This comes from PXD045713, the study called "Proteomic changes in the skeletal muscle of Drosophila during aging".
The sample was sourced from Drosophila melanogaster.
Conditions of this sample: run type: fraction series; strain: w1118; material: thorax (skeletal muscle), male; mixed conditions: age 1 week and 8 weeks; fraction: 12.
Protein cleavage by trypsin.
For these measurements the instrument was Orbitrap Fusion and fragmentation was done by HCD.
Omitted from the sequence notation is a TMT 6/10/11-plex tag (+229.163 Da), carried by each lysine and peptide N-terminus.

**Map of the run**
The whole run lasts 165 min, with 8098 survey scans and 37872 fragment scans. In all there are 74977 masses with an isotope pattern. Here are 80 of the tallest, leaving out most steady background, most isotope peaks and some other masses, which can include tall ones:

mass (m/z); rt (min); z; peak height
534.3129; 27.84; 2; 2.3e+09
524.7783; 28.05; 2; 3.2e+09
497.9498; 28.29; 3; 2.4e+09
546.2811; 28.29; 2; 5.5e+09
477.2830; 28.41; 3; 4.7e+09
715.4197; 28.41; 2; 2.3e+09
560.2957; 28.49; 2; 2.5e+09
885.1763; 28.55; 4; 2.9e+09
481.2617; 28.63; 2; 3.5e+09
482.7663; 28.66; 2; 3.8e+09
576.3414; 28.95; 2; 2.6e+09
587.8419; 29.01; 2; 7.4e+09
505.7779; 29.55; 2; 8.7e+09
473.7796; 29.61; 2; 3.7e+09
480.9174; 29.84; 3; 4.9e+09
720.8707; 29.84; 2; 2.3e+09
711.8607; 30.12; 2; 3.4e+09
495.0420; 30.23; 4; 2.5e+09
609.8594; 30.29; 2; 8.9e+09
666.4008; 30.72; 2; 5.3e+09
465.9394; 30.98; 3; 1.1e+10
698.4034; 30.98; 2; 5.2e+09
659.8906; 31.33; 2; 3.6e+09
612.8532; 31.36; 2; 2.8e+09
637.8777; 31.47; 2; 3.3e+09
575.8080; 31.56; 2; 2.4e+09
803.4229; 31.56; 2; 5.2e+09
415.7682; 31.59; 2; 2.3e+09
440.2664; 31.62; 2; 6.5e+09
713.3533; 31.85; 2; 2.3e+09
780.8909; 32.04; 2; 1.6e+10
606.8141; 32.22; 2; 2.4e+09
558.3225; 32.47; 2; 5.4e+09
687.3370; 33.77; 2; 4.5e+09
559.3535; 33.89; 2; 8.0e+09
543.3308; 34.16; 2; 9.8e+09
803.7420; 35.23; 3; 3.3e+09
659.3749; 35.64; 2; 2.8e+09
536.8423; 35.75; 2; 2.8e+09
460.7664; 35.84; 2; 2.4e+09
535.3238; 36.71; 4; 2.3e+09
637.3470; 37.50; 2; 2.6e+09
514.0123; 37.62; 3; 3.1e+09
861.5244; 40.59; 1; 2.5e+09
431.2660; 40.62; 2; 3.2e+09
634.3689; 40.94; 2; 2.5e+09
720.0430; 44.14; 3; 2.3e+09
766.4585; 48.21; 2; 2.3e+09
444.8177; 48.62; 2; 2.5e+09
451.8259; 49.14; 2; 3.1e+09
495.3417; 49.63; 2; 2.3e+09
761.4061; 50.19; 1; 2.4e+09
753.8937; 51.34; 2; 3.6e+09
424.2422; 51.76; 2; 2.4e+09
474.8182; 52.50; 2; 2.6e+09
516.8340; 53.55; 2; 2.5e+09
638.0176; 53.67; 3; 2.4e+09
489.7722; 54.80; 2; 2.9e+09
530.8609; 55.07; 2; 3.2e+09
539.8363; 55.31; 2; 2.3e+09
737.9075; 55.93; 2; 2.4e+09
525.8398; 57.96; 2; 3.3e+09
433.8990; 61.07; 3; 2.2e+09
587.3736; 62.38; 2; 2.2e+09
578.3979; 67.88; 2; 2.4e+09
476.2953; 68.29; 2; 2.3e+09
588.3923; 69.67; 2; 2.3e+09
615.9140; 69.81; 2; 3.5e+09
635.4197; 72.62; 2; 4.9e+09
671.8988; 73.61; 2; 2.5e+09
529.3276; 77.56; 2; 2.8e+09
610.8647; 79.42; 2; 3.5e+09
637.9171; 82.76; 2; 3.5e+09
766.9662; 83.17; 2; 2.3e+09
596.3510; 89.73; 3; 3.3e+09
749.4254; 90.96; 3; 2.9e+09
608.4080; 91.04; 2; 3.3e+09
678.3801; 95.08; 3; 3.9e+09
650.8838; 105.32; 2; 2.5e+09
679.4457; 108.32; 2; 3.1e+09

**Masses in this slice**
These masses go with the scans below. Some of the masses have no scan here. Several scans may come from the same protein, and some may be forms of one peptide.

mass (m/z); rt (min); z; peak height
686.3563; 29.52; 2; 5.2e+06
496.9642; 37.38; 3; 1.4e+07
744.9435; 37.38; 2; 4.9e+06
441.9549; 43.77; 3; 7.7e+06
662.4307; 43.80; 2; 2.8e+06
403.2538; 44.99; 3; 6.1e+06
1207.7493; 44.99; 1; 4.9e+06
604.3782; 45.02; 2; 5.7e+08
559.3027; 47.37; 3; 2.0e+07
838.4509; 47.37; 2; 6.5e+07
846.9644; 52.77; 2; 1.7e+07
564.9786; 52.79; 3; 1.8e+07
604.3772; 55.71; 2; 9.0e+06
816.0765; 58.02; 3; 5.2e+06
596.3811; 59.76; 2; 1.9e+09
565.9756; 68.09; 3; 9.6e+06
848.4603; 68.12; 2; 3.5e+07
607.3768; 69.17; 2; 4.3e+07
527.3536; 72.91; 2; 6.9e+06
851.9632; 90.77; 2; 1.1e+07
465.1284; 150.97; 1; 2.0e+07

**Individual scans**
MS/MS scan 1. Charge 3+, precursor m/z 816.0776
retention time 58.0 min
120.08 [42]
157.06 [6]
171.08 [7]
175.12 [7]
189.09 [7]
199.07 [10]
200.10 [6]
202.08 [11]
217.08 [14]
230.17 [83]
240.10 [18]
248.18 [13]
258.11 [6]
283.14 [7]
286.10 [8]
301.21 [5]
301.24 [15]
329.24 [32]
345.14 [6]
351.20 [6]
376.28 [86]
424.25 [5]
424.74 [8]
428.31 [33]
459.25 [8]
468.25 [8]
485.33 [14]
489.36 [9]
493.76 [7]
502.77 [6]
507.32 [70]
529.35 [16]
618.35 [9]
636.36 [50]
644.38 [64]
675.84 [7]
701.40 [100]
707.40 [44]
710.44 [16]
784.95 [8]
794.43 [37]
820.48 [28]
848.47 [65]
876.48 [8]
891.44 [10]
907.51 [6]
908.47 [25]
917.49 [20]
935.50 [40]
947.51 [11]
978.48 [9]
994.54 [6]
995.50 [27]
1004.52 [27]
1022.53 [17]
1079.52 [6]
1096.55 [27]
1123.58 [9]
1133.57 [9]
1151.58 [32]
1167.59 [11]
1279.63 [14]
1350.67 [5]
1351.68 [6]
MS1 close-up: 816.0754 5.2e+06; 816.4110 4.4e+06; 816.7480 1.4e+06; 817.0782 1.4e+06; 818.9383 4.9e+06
Proposed sequence: VVTDGFSSEQATSNSAEMK
Confidence: 99%
Alternative assignments: none in contention
From: NAD(+) hydrolase sarm1 (Sarm, Q6IDD9)
Peak labels: 376.28 = y_1, 507.32 = y_2, 636.36 = y_3, 707.40 = y_4, 794.43 = y_5, 908.47 = y_6, 995.50 = y_7, 1096.55 = y_8, 1167.59 = y_9, 329.24 = b_1, 428.31 = b_2, 529.35 = b_3, 644.38 = b_4, 701.40 = b_5, 848.47 = b_6, 935.50 = b_7, 1022.53 = b_8, 1151.58 = b_9, 1279.63 = b_10, 1350.67 = b_11, 618.35 = y_3-18, 891.44 = y_6-17, 978.48 = y_7-17, 1079.52 = y_8-17, 917.49 = b_7-18, 1004.52 = b_8-18, 1133.57 = b_9-18, 301.24 = a_1, 820.48 = a_6, 907.51 = a_7, 994.54 = a_8, 1123.58 = a_9, 171.08 = internal TS-18, 189.09 = internal TS, 199.07 = internal TD-18, 200.10 = internal QA, 202.08 = internal SN, 217.08 = internal TD, 240.10 = internal EQ-18, 258.11 = internal EQ, 345.14 = internal SEQ, 120.08 = imm(F), 230.17 = whole tag, 1351.68 = b_11 iso1

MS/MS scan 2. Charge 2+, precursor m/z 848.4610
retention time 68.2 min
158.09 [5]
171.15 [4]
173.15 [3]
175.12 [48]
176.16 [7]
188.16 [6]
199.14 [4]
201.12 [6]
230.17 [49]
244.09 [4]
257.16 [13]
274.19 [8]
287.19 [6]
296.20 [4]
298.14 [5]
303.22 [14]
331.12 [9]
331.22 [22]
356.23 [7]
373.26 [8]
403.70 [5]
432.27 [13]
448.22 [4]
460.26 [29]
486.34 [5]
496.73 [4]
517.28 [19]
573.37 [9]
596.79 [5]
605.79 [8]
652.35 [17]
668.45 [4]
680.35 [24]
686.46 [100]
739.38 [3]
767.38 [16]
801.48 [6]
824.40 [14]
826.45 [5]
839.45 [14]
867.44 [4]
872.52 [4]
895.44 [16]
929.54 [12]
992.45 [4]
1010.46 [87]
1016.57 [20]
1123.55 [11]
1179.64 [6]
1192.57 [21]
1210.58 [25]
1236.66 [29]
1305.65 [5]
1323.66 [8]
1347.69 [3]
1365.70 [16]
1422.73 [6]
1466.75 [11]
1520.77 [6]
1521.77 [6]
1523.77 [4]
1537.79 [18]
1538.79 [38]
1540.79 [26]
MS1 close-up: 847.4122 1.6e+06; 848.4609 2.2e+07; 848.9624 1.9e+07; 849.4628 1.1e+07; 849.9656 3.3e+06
Proposed sequence: TEGYSGADISIVVR
Confidence: 99%
Alternative assignments: none in contention
From: vesicle-fusing ATPase (Vps4, Q9Y162)
Peak labels: 175.12 = y_1, 274.19 = y_2, 373.26 = y_3, 486.34 = y_4, 573.37 = y_5, 686.46 = y_6, 801.48 = y_7, 872.52 = y_8, 929.54 = y_9, 1016.57 = y_10, 1179.64 = y_11, 1236.66 = y_12, 1365.70 = y_13, 331.22 = b_1, 460.26 = b_2, 517.28 = b_3, 680.35 = b_4, 767.38 = b_5, 824.40 = b_6, 895.44 = b_7, 1010.46 = b_8, 1123.55 = b_9, 1210.58 = b_10, 1323.66 = b_11, 1422.73 = b_12, 158.09 = y_1-17, 257.16 = y_2-17, 356.23 = y_3-17, 668.45 = y_6-18, 1347.69 = y_13-18, 992.45 = b_8-18, 1192.57 = b_10-18, 1305.65 = b_11-18, 303.22 = a_1, 432.27 = a_2, 652.35 = a_4, 739.38 = a_5, 867.44 = a_7, 839.45 = prec-18^2+, 171.15 = internal VV-28, 199.14 = internal VV, 201.12 = internal IS, 244.09 = internal GAD, 331.12 = internal SGAD, 230.17 = whole tag

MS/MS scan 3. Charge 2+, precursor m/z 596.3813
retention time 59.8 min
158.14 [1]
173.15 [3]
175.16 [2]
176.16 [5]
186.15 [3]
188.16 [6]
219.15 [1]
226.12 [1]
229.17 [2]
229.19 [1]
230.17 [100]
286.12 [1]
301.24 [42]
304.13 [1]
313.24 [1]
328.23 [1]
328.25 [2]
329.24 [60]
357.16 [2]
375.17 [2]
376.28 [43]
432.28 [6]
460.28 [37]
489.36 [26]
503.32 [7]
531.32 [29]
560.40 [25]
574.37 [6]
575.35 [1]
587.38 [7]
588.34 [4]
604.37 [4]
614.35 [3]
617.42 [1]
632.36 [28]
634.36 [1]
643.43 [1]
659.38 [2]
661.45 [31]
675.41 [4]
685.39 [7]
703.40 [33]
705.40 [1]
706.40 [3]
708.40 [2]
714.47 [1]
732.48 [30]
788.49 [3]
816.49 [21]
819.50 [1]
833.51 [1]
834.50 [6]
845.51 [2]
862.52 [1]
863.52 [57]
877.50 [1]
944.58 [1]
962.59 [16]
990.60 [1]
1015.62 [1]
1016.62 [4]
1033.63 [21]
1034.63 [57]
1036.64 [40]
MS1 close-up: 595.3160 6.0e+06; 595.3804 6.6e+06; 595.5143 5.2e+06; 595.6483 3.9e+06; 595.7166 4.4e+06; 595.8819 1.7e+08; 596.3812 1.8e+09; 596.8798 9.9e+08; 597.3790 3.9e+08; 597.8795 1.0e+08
Proposed sequence: VMATALK
Confidence: 99%
Alternative assignments: none in contention
From: ATP synthase subunit O, mitochondrial (ATPsynO, Q24439)
Peak labels: 376.28 = y_1, 489.36 = y_2, 560.40 = y_3, 661.45 = y_4, 732.48 = y_5, 863.52 = y_6, 329.24 = b_1, 460.28 = b_2, 531.32 = b_3, 632.36 = b_4, 703.40 = b_5, 816.49 = b_6, 643.43 = y_4-18, 714.47 = y_5-18, 845.51 = y_6-18, 614.35 = b_4-18, 685.39 = b_5-18, 301.24 = a_1, 432.28 = a_2, 503.32 = a_3, 604.37 = a_4, 675.41 = a_5, 788.49 = a_6, 587.38 = prec-18^2+, 286.12 = internal MAT-18, 304.13 = internal MAT, 375.17 = internal MATA, 230.17 = whole tag

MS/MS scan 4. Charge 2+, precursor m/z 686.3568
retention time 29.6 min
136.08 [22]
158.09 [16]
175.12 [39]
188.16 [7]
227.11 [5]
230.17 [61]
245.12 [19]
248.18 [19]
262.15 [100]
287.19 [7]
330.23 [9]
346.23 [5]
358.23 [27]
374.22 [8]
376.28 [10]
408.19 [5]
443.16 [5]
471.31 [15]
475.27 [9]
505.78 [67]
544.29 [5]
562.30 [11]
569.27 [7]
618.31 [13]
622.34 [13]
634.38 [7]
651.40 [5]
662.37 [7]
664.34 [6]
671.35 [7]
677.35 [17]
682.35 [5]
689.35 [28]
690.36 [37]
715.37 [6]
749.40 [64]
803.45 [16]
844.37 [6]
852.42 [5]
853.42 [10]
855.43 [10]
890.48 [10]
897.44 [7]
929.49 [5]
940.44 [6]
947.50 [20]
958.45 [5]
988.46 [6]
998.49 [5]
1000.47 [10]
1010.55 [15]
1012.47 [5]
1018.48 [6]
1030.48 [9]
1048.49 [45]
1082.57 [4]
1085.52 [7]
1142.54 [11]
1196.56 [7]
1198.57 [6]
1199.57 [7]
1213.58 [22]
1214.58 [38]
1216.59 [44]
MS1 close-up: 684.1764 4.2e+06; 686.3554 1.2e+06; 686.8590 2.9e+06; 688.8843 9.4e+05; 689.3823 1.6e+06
Proposed sequence: GSTSQLSGYSR
Confidence: 99%
Alternative assignments: none in contention
From: NAD(+) hydrolase sarm1 (Sarm, Q6IDD9)
Peak labels: 175.12 = y_1, 262.15 = y_2, 569.27 = y_5, 682.35 = y_6, 897.44 = y_8, 998.49 = y_9, 1085.52 = y_10, 287.19 = b_1, 374.22 = b_2, 475.27 = b_3, 562.30 = b_4, 690.36 = b_5, 803.45 = b_6, 890.48 = b_7, 947.50 = b_8, 158.09 = y_1-17, 245.12 = y_2-17, 408.19 = y_3-17, 664.34 = y_6-18, 544.29 = b_4-18, 929.49 = b_8-18, 346.23 = a_2, 662.37 = a_5, 677.35 = prec-18^2+, 136.08 = imm(Y), 230.17 = whole tag

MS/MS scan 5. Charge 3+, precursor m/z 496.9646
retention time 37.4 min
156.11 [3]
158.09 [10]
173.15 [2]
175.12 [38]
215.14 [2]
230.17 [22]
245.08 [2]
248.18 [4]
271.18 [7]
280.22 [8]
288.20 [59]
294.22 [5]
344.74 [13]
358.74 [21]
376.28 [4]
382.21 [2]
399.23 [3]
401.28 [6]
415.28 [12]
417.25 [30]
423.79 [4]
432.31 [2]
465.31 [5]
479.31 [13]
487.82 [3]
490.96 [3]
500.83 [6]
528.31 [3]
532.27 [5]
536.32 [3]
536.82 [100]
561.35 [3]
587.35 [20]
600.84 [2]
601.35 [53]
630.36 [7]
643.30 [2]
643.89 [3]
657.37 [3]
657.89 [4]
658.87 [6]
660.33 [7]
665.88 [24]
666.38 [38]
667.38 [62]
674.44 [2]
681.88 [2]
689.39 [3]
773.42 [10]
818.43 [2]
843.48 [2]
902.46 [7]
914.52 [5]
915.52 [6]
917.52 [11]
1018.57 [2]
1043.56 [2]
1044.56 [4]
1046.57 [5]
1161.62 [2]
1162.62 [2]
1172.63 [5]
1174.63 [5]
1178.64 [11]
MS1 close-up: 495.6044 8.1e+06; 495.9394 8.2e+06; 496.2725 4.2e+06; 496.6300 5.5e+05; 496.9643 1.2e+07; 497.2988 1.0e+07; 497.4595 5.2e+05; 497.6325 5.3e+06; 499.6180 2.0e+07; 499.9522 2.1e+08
Proposed sequence: LKEQDELR
Confidence: 85%
Alternative assignments: something unlisted - 15%
From: NF-kappa-B essential modulator (key, Q9GYV5)
Peak labels: 175.12 = y_1, 288.20 = y_2, 417.25 = y_3, 532.27 = y_4, 660.33 = y_5, 415.28 = b_3^2+, 479.31 = b_4^2+, 536.82 = b_5^2+, 601.35 = b_6^2+, 657.89 = b_7^2+, 158.09 = y_1-17, 271.18 = y_2-17, 399.23 = y_3-18, 643.30 = y_5-17, 528.31 = b_5-17^2+, 490.96 = prec-18^3+, 245.08 = internal DE, 230.17 = whole tag

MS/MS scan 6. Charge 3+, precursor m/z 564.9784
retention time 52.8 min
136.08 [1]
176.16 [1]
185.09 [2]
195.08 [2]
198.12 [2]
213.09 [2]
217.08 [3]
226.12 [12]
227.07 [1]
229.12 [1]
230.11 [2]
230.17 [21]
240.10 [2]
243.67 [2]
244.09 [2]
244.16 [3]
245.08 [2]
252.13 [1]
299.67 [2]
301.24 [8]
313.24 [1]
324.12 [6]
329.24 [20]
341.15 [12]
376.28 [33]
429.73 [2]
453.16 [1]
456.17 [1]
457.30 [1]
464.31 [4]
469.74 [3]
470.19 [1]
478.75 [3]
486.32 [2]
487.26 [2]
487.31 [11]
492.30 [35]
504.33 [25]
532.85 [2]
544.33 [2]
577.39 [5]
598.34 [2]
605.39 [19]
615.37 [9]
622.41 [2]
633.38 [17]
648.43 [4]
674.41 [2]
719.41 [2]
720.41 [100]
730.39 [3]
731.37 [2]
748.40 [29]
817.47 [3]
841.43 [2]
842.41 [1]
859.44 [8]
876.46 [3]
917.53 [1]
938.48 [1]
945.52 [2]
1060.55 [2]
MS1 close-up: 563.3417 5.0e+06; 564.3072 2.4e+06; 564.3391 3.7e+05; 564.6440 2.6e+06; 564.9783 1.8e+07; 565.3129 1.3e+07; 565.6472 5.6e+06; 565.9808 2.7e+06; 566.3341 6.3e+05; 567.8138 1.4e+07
Proposed sequence: VYIDPQDEQK
Confidence: 99%
Alternative assignments: none in contention
From: 1-Acylglycerol-3-phosphate O-acyltransferase 4, isoform A (Agpat4, Q9VV49)
Peak labels: 376.28 = y_1, 504.33 = y_2, 633.38 = y_3, 748.40 = y_4, 876.46 = y_5, 487.26 = y_6^2+, 329.24 = b_1, 492.30 = b_2, 605.39 = b_3, 720.41 = b_4, 817.47 = b_5, 945.52 = b_6, 1060.55 = b_7, 486.32 = y_2-18, 487.31 = y_2-17, 244.16 = y_2-17^2+, 615.37 = y_3-18, 730.39 = y_4-18, 731.37 = y_4-17, 859.44 = y_5-17, 429.73 = y_5-18^2+, 478.75 = y_6-17^2+, 301.24 = a_1, 464.31 = a_2, 577.39 = a_3, 917.53 = a_6, 185.09 = internal DP-28, 198.12 = internal PQ-28, 213.09 = internal DP, 217.08 = internal DE-28, 226.12 = internal PQ, 227.07 = internal DE-18, 229.12 = internal ID, 244.09 = internal QD, 245.08 = internal DE, 341.15 = internal DPQ, 456.17 = internal DPQD, 470.19 = internal PQDE, 136.08 = imm(Y), 230.17 = whole tag

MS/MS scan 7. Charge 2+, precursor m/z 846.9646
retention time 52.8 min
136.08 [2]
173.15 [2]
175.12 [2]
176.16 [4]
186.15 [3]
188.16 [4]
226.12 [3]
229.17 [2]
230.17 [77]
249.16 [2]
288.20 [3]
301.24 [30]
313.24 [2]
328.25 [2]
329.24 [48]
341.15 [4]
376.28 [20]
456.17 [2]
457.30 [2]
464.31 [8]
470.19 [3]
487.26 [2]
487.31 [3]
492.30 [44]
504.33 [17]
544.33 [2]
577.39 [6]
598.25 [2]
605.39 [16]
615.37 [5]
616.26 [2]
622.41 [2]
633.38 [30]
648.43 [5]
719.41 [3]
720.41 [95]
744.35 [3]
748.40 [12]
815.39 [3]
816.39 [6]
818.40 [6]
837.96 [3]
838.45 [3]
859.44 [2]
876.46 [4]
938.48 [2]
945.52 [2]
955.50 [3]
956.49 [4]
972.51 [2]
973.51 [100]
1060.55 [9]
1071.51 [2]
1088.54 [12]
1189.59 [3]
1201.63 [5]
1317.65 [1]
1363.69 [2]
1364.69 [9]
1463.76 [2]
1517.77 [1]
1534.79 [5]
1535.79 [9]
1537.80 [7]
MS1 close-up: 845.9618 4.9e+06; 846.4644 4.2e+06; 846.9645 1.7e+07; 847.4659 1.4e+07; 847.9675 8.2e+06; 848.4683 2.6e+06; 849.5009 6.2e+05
The same neutral mass as scan 6, in a different charge state and at about the same time. The peaks in common include that scan's b_6, b_7, y_1, y_2, y_3, y_4, y_5 and y_6^2+.
Proposed sequence: VYIDPQDEQK
Confidence: 99%
Alternative assignments: none in contention
From: 1-Acylglycerol-3-phosphate O-acyltransferase 4, isoform A (Agpat4, Q9VV49)
Peak labels: 376.28 = y_1, 504.33 = y_2, 633.38 = y_3, 748.40 = y_4, 876.46 = y_5, 973.51 = y_6, 487.26 = y_6^2+, 1088.54 = y_7, 1201.63 = y_8, 1364.69 = y_9, 329.24 = b_1, 492.30 = b_2, 605.39 = b_3, 720.41 = b_4, 945.52 = b_6, 1060.55 = b_7, 1189.59 = b_8, 1317.65 = b_9, 487.31 = y_2-17, 615.37 = y_3-18, 859.44 = y_5-17, 955.50 = y_6-18, 956.49 = y_6-17, 1071.51 = y_7-17, 301.24 = a_1, 464.31 = a_2, 577.39 = a_3, 837.96 = prec-18^2+, 838.45 = prec-17^2+, 226.12 = internal PQ, 341.15 = internal DPQ, 456.17 = internal DPQD, 470.19 = internal PQDE, 598.25 = internal PQDEQ, 136.08 = imm(Y), 230.17 = whole tag

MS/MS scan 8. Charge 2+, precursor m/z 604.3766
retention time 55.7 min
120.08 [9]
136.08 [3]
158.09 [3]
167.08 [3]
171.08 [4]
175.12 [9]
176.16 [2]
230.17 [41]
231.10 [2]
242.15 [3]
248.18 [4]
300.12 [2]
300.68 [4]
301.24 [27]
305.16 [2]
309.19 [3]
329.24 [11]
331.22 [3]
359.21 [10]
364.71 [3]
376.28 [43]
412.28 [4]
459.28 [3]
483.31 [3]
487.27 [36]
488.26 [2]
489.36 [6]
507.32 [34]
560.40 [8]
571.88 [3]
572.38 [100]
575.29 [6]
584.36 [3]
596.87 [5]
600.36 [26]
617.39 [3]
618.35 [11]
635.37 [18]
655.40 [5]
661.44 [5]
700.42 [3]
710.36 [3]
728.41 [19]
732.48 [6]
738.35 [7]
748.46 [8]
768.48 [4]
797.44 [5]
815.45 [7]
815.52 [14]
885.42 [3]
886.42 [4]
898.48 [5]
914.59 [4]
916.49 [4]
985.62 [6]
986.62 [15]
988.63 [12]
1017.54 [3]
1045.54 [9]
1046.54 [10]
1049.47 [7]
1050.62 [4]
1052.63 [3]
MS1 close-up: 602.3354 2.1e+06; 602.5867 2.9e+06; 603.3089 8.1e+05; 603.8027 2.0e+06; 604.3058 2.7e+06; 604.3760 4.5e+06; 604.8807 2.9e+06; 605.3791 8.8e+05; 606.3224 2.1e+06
Compared with scan 3, this peptide measures about 15.99 Da heavier. Recurring here: that scan's b_1, y_1, y_2, y_3, y_4 and y_5.
Proposed sequence: VM[+15.9949]ATALK
Confidence: 99%
Alternative assignments: none in contention
From: ATP synthase subunit O, mitochondrial (ATPsynO, Q24439)
Peak labels: 376.28 = y_1, 489.36 = y_2, 560.40 = y_3, 661.44 = y_4, 732.48 = y_5, 329.24 = b_1, 815.52 = y_6-64, 412.28 = b_2-64, 483.31 = b_3-64, 584.36 = b_4-64, 655.40 = b_5-64, 768.48 = b_6-64, 301.24 = a_1, 572.38 = prec-64^2+, 230.17 = whole tag

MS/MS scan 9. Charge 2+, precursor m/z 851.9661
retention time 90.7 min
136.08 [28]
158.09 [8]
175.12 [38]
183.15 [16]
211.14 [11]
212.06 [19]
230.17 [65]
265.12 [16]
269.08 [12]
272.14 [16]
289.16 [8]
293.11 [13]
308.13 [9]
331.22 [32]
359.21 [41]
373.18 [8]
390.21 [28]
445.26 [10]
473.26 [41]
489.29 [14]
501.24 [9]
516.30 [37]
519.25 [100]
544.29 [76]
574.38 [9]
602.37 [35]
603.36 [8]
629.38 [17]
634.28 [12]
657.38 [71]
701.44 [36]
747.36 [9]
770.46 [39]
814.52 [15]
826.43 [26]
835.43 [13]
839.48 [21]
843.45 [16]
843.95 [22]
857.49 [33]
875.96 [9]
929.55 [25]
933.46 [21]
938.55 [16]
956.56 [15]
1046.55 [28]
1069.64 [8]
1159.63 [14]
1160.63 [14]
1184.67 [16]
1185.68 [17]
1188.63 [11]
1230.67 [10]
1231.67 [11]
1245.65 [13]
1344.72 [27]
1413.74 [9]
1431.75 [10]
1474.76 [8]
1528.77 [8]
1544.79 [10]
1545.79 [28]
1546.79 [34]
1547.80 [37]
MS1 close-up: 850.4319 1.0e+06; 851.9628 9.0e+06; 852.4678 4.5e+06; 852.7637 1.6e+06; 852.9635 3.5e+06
Proposed sequence: ENAILSVIDETNR
Confidence: 99%
Alternative assignments: none in contention
From: Nuclear pore complex protein Nup93-1 (Nup93-1, Q9XZ06)
Peak labels: 175.12 = y_1, 289.16 = y_2, 390.21 = y_3, 519.25 = y_4, 634.28 = y_5, 747.36 = y_6, 933.46 = y_8, 1046.55 = y_9, 1159.63 = y_10, 1230.67 = y_11, 1344.72 = y_12, 359.21 = b_1, 473.26 = b_2, 544.29 = b_3, 657.38 = b_4, 770.46 = b_5, 857.49 = b_6, 956.56 = b_7, 1069.64 = b_8, 1184.67 = b_9, 158.09 = y_1-17, 272.14 = y_2-17, 373.18 = y_3-17, 501.24 = y_4-18, 839.48 = b_6-18, 938.55 = b_7-18, 331.22 = a_1, 445.26 = a_2, 516.30 = a_3, 629.38 = a_4, 843.45 = prec-17^2+, 230.17 = whole tag, 843.95 = prec-17^2+ iso1, 1160.63 = y_10 iso1, 1185.68 = b_9 iso1, 1231.67 = y_11 iso1

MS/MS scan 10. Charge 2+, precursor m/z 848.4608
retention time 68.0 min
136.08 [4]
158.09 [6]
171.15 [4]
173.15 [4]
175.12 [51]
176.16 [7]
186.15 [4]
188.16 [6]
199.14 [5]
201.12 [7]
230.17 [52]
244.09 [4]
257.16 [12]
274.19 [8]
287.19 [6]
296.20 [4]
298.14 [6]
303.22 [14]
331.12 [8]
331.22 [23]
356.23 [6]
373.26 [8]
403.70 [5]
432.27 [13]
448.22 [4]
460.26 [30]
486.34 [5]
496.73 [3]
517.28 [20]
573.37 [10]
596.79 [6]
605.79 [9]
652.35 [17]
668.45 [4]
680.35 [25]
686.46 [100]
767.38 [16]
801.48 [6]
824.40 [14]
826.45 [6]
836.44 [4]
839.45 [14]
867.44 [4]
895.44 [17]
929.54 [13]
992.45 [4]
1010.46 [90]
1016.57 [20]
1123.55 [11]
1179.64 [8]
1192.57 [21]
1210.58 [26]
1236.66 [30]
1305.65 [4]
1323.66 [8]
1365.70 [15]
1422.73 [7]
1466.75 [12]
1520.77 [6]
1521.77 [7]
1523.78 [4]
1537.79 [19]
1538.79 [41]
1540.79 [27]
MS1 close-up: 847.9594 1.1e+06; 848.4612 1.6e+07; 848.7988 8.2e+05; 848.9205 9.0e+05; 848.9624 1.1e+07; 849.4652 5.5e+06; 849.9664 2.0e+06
Same precursor as scan 2 and at about the same time. Shared peaks include scan 2's y_5, y_6, y_7, y_9, y_10, y_11, y_12 and y_13.
Proposed sequence: TEGYSGADISIVVR
Confidence: 99%
Alternative assignments: none in contention
From: vesicle-fusing ATPase (Vps4, Q9Y162)
Peak labels: 175.12 = y_1, 274.19 = y_2, 373.26 = y_3, 486.34 = y_4, 573.37 = y_5, 686.46 = y_6, 801.48 = y_7, 929.54 = y_9, 1016.57 = y_10, 1179.64 = y_11, 1236.66 = y_12, 1365.70 = y_13, 331.22 = b_1, 460.26 = b_2, 517.28 = b_3, 680.35 = b_4, 767.38 = b_5, 824.40 = b_6, 895.44 = b_7, 1010.46 = b_8, 1123.55 = b_9, 1210.58 = b_10, 1323.66 = b_11, 1422.73 = b_12, 158.09 = y_1-17, 257.16 = y_2-17, 356.23 = y_3-17, 668.45 = y_6-18, 992.45 = b_8-18, 1192.57 = b_10-18, 1305.65 = b_11-18, 303.22 = a_1, 432.27 = a_2, 652.35 = a_4, 867.44 = a_7, 839.45 = prec-18^2+, 171.15 = internal VV-28, 199.14 = internal VV, 201.12 = internal IS, 244.09 = internal GAD, 331.12 = internal SGAD, 136.08 = imm(Y), 230.17 = whole tag

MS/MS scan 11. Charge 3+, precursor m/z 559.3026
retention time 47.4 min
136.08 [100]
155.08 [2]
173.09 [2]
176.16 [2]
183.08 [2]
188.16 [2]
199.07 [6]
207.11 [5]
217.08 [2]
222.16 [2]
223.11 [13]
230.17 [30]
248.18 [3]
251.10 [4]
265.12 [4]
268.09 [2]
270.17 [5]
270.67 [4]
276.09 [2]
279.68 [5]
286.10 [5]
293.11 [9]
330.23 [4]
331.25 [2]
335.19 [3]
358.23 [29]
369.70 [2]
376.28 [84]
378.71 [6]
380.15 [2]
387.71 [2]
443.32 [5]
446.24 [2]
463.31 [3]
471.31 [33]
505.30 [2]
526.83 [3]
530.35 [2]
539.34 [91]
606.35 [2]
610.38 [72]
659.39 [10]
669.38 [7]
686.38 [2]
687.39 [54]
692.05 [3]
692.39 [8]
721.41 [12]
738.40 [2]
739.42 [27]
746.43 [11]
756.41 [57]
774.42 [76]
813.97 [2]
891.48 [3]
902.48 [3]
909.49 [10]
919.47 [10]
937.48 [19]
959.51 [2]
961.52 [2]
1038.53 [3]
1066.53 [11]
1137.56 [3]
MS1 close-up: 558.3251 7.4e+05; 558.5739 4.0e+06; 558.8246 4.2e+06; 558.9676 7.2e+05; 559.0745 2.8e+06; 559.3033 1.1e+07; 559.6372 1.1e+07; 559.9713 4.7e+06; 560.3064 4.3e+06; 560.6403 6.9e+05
Proposed sequence: QISESYEAYK
Confidence: 99%
Alternative assignments: none in contention
From: LD15494p (Dmel\CG6321, Q9VTD9)
Peak labels: 376.28 = y_1, 539.34 = y_2, 270.17 = y_2^2+, 610.38 = y_3, 739.42 = y_4, 902.48 = y_5, 358.23 = b_1, 471.31 = b_2, 687.39 = b_4, 774.42 = b_5, 937.48 = b_6, 1066.53 = b_7, 1137.56 = b_8, 721.41 = y_4-18, 669.38 = b_4-18, 756.41 = b_5-18, 919.47 = b_6-18, 330.23 = a_1, 443.32 = a_2, 530.35 = a_3, 659.39 = a_4, 746.43 = a_5, 909.49 = a_6, 1038.53 = a_7, 199.07 = internal SE-18, 217.08 = internal SE, 223.11 = internal SY-28, 251.10 = internal SY, 265.12 = internal YE-28, 293.11 = internal YE, 380.15 = internal ESY, 136.08 = imm(Y), 230.17 = whole tag

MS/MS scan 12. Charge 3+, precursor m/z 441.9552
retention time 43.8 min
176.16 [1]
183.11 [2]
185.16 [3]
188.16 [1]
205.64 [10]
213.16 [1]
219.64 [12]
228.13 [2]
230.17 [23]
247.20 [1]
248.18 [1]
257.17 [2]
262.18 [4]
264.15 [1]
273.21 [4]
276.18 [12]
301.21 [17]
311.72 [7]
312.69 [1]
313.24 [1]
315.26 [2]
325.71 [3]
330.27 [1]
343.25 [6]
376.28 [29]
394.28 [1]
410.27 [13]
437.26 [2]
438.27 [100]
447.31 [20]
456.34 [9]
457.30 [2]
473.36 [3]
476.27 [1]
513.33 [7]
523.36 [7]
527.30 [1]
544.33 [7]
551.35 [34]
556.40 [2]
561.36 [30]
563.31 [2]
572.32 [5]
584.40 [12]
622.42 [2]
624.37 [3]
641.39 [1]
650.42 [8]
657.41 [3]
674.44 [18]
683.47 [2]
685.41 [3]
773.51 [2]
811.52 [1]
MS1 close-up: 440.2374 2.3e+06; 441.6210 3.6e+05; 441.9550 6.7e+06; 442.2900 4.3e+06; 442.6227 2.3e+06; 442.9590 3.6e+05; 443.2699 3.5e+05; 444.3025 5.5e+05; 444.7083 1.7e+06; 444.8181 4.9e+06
Proposed sequence: AHLVLNAK
Confidence: 99%
Alternative assignments: none in contention
From: Glutathione S transferase O3 (GstO3, Q9VSL2)
Peak labels: 376.28 = y_1, 447.31 = y_2, 561.36 = y_3, 674.44 = y_4, 773.51 = y_5, 301.21 = b_1, 438.27 = b_2, 219.64 = b_2^2+, 551.35 = b_3, 276.18 = b_3^2+, 650.42 = b_4, 325.71 = b_4^2+, 544.33 = y_3-17, 657.41 = y_4-17, 273.21 = a_1, 410.27 = a_2, 523.36 = a_3, 622.42 = a_4, 185.16 = internal LV-28, 213.16 = internal LV, 228.13 = internal LN, 230.17 = whole tag

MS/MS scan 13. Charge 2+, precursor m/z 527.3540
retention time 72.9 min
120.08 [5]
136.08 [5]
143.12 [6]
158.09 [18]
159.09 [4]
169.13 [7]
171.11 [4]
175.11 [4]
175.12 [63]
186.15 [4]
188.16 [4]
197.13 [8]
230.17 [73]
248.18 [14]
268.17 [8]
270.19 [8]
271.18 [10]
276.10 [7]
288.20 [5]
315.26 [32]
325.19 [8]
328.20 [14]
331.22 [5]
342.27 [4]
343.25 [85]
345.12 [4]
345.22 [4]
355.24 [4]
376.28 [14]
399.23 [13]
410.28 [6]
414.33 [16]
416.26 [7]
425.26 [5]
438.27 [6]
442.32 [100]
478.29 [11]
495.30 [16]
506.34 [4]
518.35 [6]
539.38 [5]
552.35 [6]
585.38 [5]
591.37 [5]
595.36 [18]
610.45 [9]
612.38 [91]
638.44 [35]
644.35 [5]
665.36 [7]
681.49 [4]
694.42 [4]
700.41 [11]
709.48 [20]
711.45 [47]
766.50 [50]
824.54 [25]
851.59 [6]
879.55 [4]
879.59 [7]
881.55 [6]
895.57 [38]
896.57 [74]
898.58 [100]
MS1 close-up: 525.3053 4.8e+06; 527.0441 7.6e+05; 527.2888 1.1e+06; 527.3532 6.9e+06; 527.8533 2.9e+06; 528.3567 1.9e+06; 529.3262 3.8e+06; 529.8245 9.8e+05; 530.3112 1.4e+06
Proposed sequence: LVPNLLR
Confidence: 90%
Alternative assignments: none in contention
From: IP20522p (CG15577-RA, A8WHC5)
Peak labels: 175.12 = y_1, 288.20 = y_2, 612.38 = y_5, 711.45 = y_6, 343.25 = b_1, 442.32 = b_2, 539.38 = b_3, 766.50 = b_5, 879.59 = b_6, 158.09 = y_1-17, 270.19 = y_2-18, 271.18 = y_2-17, 595.36 = y_5-17, 694.42 = y_6-17, 315.26 = a_1, 414.33 = a_2, 851.59 = a_6, 518.35 = prec-18^2+, 169.13 = internal VP-28, 197.13 = internal VP, 325.19 = internal PNL, 438.27 = internal PNLL, 230.17 = whole tag

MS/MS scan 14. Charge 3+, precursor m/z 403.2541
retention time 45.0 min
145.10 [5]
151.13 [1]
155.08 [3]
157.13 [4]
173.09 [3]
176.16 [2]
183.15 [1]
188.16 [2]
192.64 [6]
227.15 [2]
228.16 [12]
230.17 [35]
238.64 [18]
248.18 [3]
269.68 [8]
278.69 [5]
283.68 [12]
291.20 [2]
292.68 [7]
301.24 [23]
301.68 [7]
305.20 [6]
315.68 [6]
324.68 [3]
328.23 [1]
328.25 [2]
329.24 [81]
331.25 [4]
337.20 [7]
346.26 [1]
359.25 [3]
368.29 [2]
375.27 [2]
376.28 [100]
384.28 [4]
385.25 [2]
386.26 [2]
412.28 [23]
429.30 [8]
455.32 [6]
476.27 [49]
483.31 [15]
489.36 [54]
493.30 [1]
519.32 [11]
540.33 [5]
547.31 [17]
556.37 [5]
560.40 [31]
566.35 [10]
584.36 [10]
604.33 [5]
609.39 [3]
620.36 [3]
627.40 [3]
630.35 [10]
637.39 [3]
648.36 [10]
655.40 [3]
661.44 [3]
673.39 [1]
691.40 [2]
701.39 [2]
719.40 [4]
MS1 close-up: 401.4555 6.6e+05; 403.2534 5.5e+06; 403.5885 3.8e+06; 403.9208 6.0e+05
Same neutral mass as scan 8, at another charge, but 11 min earlier. Recurring here: that scan's b_1, y_1, y_2, y_3 and y_4.
Proposed sequence: VM[+15.9949]ATALK
Confidence: 99%
Alternative assignments: none in contention
From: ATP synthase subunit O, mitochondrial (ATPsynO, Q24439)
Peak labels: 376.28 = y_1, 489.36 = y_2, 560.40 = y_3, 661.44 = y_4, 329.24 = b_1, 476.27 = b_2, 547.31 = b_3, 648.36 = b_4, 719.40 = b_5, 359.25 = y_1-17, 412.28 = b_2-64, 483.31 = b_3-64, 584.36 = b_4-64, 630.35 = b_4-18, 655.40 = b_5-64, 701.39 = b_5-18, 301.24 = a_1, 519.32 = a_3, 620.36 = a_4, 691.40 = a_5, 145.10 = internal AT-28, 155.08 = internal AT-18, 173.09 = internal AT, 230.17 = whole tag

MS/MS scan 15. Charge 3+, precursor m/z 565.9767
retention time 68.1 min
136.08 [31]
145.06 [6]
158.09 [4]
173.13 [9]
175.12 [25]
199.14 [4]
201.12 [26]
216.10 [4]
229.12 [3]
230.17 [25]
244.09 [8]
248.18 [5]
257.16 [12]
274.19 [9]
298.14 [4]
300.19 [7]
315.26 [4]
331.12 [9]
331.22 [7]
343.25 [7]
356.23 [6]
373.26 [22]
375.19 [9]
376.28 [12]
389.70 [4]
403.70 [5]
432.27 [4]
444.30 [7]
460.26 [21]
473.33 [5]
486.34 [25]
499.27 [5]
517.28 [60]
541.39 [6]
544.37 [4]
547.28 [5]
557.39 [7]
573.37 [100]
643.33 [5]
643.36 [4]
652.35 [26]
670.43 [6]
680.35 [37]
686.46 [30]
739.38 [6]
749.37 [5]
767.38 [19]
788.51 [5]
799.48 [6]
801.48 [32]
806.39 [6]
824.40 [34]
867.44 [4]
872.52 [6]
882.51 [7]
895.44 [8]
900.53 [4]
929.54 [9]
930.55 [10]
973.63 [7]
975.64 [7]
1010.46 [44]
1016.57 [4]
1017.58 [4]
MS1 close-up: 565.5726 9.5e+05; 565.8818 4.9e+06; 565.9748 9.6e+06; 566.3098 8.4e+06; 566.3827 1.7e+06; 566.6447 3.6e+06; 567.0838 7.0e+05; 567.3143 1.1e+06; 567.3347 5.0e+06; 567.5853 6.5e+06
The same neutral mass as scan 2, in a different charge state and at about the same time. Recurring here: that scan's y_3, y_4, y_5, y_6, y_7, y_8, y_9 and y_10.
Proposed sequence: TEGYSGADISIVVR
Confidence: 99%
Alternative assignments: none in contention
From: vesicle-fusing ATPase (Vps4, Q9Y162)
Peak labels: 175.12 = y_1, 274.19 = y_2, 373.26 = y_3, 486.34 = y_4, 573.37 = y_5, 686.46 = y_6, 801.48 = y_7, 872.52 = y_8, 929.54 = y_9, 1016.57 = y_10, 331.22 = b_1, 460.26 = b_2, 517.28 = b_3, 680.35 = b_4, 767.38 = b_5, 824.40 = b_6, 895.44 = b_7, 1010.46 = b_8, 158.09 = y_1-17, 257.16 = y_2-17, 356.23 = y_3-17, 499.27 = b_3-18, 749.37 = b_5-18, 806.39 = b_6-18, 432.27 = a_2, 652.35 = a_4, 739.38 = a_5, 867.44 = a_7, 145.06 = internal SG, 173.13 = internal IS-28, 199.14 = internal VV, 201.12 = internal IS, 216.10 = internal SGA, 229.12 = internal DI, 244.09 = internal GAD, 300.19 = internal SIV, 331.12 = internal SGAD, 136.08 = imm(Y), 230.17 = whole tag, 930.55 = y_9 iso1, 1017.58 = y_10 iso1

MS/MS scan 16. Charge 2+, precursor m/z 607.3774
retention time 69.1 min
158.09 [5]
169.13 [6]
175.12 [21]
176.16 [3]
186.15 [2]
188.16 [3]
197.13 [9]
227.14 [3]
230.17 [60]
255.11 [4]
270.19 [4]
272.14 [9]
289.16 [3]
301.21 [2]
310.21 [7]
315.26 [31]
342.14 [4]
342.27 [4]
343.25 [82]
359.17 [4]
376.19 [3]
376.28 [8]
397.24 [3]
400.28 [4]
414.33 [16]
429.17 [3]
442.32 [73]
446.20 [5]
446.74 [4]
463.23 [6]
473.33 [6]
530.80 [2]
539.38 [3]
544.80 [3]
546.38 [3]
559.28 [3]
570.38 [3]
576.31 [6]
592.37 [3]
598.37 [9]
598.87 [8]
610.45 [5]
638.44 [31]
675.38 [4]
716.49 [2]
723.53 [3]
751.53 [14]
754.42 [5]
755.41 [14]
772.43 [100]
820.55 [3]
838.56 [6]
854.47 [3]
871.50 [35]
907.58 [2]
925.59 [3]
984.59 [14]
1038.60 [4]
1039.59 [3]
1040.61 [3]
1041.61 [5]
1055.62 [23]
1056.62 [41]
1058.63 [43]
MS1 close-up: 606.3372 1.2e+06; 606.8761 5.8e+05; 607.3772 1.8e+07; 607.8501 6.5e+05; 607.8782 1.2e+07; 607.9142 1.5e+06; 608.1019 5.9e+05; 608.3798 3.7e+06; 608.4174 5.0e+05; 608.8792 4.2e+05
Proposed sequence: LVPVLSSNR
Confidence: 99%
Alternative assignments: none in contention
From: NAD(+) hydrolase sarm1 (Sarm, Q6IDD9)
Peak labels: 175.12 = y_1, 289.16 = y_2, 376.19 = y_3, 463.23 = y_4, 576.31 = y_5, 675.38 = y_6, 772.43 = y_7, 871.50 = y_8, 343.25 = b_1, 442.32 = b_2, 539.38 = b_3, 638.44 = b_4, 751.53 = b_5, 838.56 = b_6, 925.59 = b_7, 158.09 = y_1-17, 272.14 = y_2-17, 359.17 = y_3-17, 446.20 = y_4-17, 559.28 = y_5-17, 754.42 = y_7-18, 755.41 = y_7-17, 854.47 = y_8-17, 820.55 = b_6-18, 907.58 = b_7-18, 315.26 = a_1, 414.33 = a_2, 610.45 = a_4, 723.53 = a_5, 598.37 = prec-18^2+, 598.87 = prec-17^2+, 169.13 = internal VP-28, 197.13 = internal VP, 310.21 = internal PVL, 397.24 = internal PVLS, 230.17 = whole tag

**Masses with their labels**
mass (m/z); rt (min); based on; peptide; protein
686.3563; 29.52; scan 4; GSTSQLSGYSR; Sarm
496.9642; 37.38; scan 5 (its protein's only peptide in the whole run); LKEQDELR; key (rests on one peptide)
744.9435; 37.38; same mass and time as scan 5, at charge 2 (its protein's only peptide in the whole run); LKEQDELR; key (rests on one peptide)
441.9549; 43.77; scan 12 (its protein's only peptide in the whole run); AHLVLNAK; GstO3 (rests on one peptide)
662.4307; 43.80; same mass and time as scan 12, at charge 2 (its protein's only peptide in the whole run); AHLVLNAK; GstO3 (rests on one peptide)
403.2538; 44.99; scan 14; VM[+15.9949]ATALK; ATPsynO
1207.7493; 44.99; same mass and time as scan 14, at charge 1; VM[+15.9949]ATALK; ATPsynO
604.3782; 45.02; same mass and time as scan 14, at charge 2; VM[+15.9949]ATALK; ATPsynO
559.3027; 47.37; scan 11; QISESYEAYK; LD15494p (Q9VTD9)
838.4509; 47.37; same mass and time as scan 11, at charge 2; QISESYEAYK; LD15494p (Q9VTD9)
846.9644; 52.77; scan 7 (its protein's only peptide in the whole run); VYIDPQDEQK; Agpat4 (rests on one peptide)
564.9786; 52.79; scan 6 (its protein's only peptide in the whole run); VYIDPQDEQK; Agpat4 (rests on one peptide)
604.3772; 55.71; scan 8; VM[+15.9949]ATALK; ATPsynO
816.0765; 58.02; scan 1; VVTDGFSSEQATSNSAEMK; Sarm
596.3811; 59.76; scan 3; VMATALK; ATPsynO
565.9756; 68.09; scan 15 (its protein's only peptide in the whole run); TEGYSGADISIVVR; Vps4 (rests on one peptide)
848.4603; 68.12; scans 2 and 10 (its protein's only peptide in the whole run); TEGYSGADISIVVR; Vps4 (rests on one peptide)
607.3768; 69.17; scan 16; LVPVLSSNR; Sarm
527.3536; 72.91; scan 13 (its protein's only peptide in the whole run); LVPNLLR; IP20522p (A8WHC5) (rests on one peptide)
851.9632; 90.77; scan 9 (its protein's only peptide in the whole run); ENAILSVIDETNR; Nup93-1 (rests on one peptide)
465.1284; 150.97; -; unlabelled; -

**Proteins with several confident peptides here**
- Scans 1, 4 and 16: 3 peptides of NAD(+) hydrolase sarm1 (Sarm, Q6IDD9). These scans cover residues 161-179, 609-617 and 1066-1076 of its 1360 residues.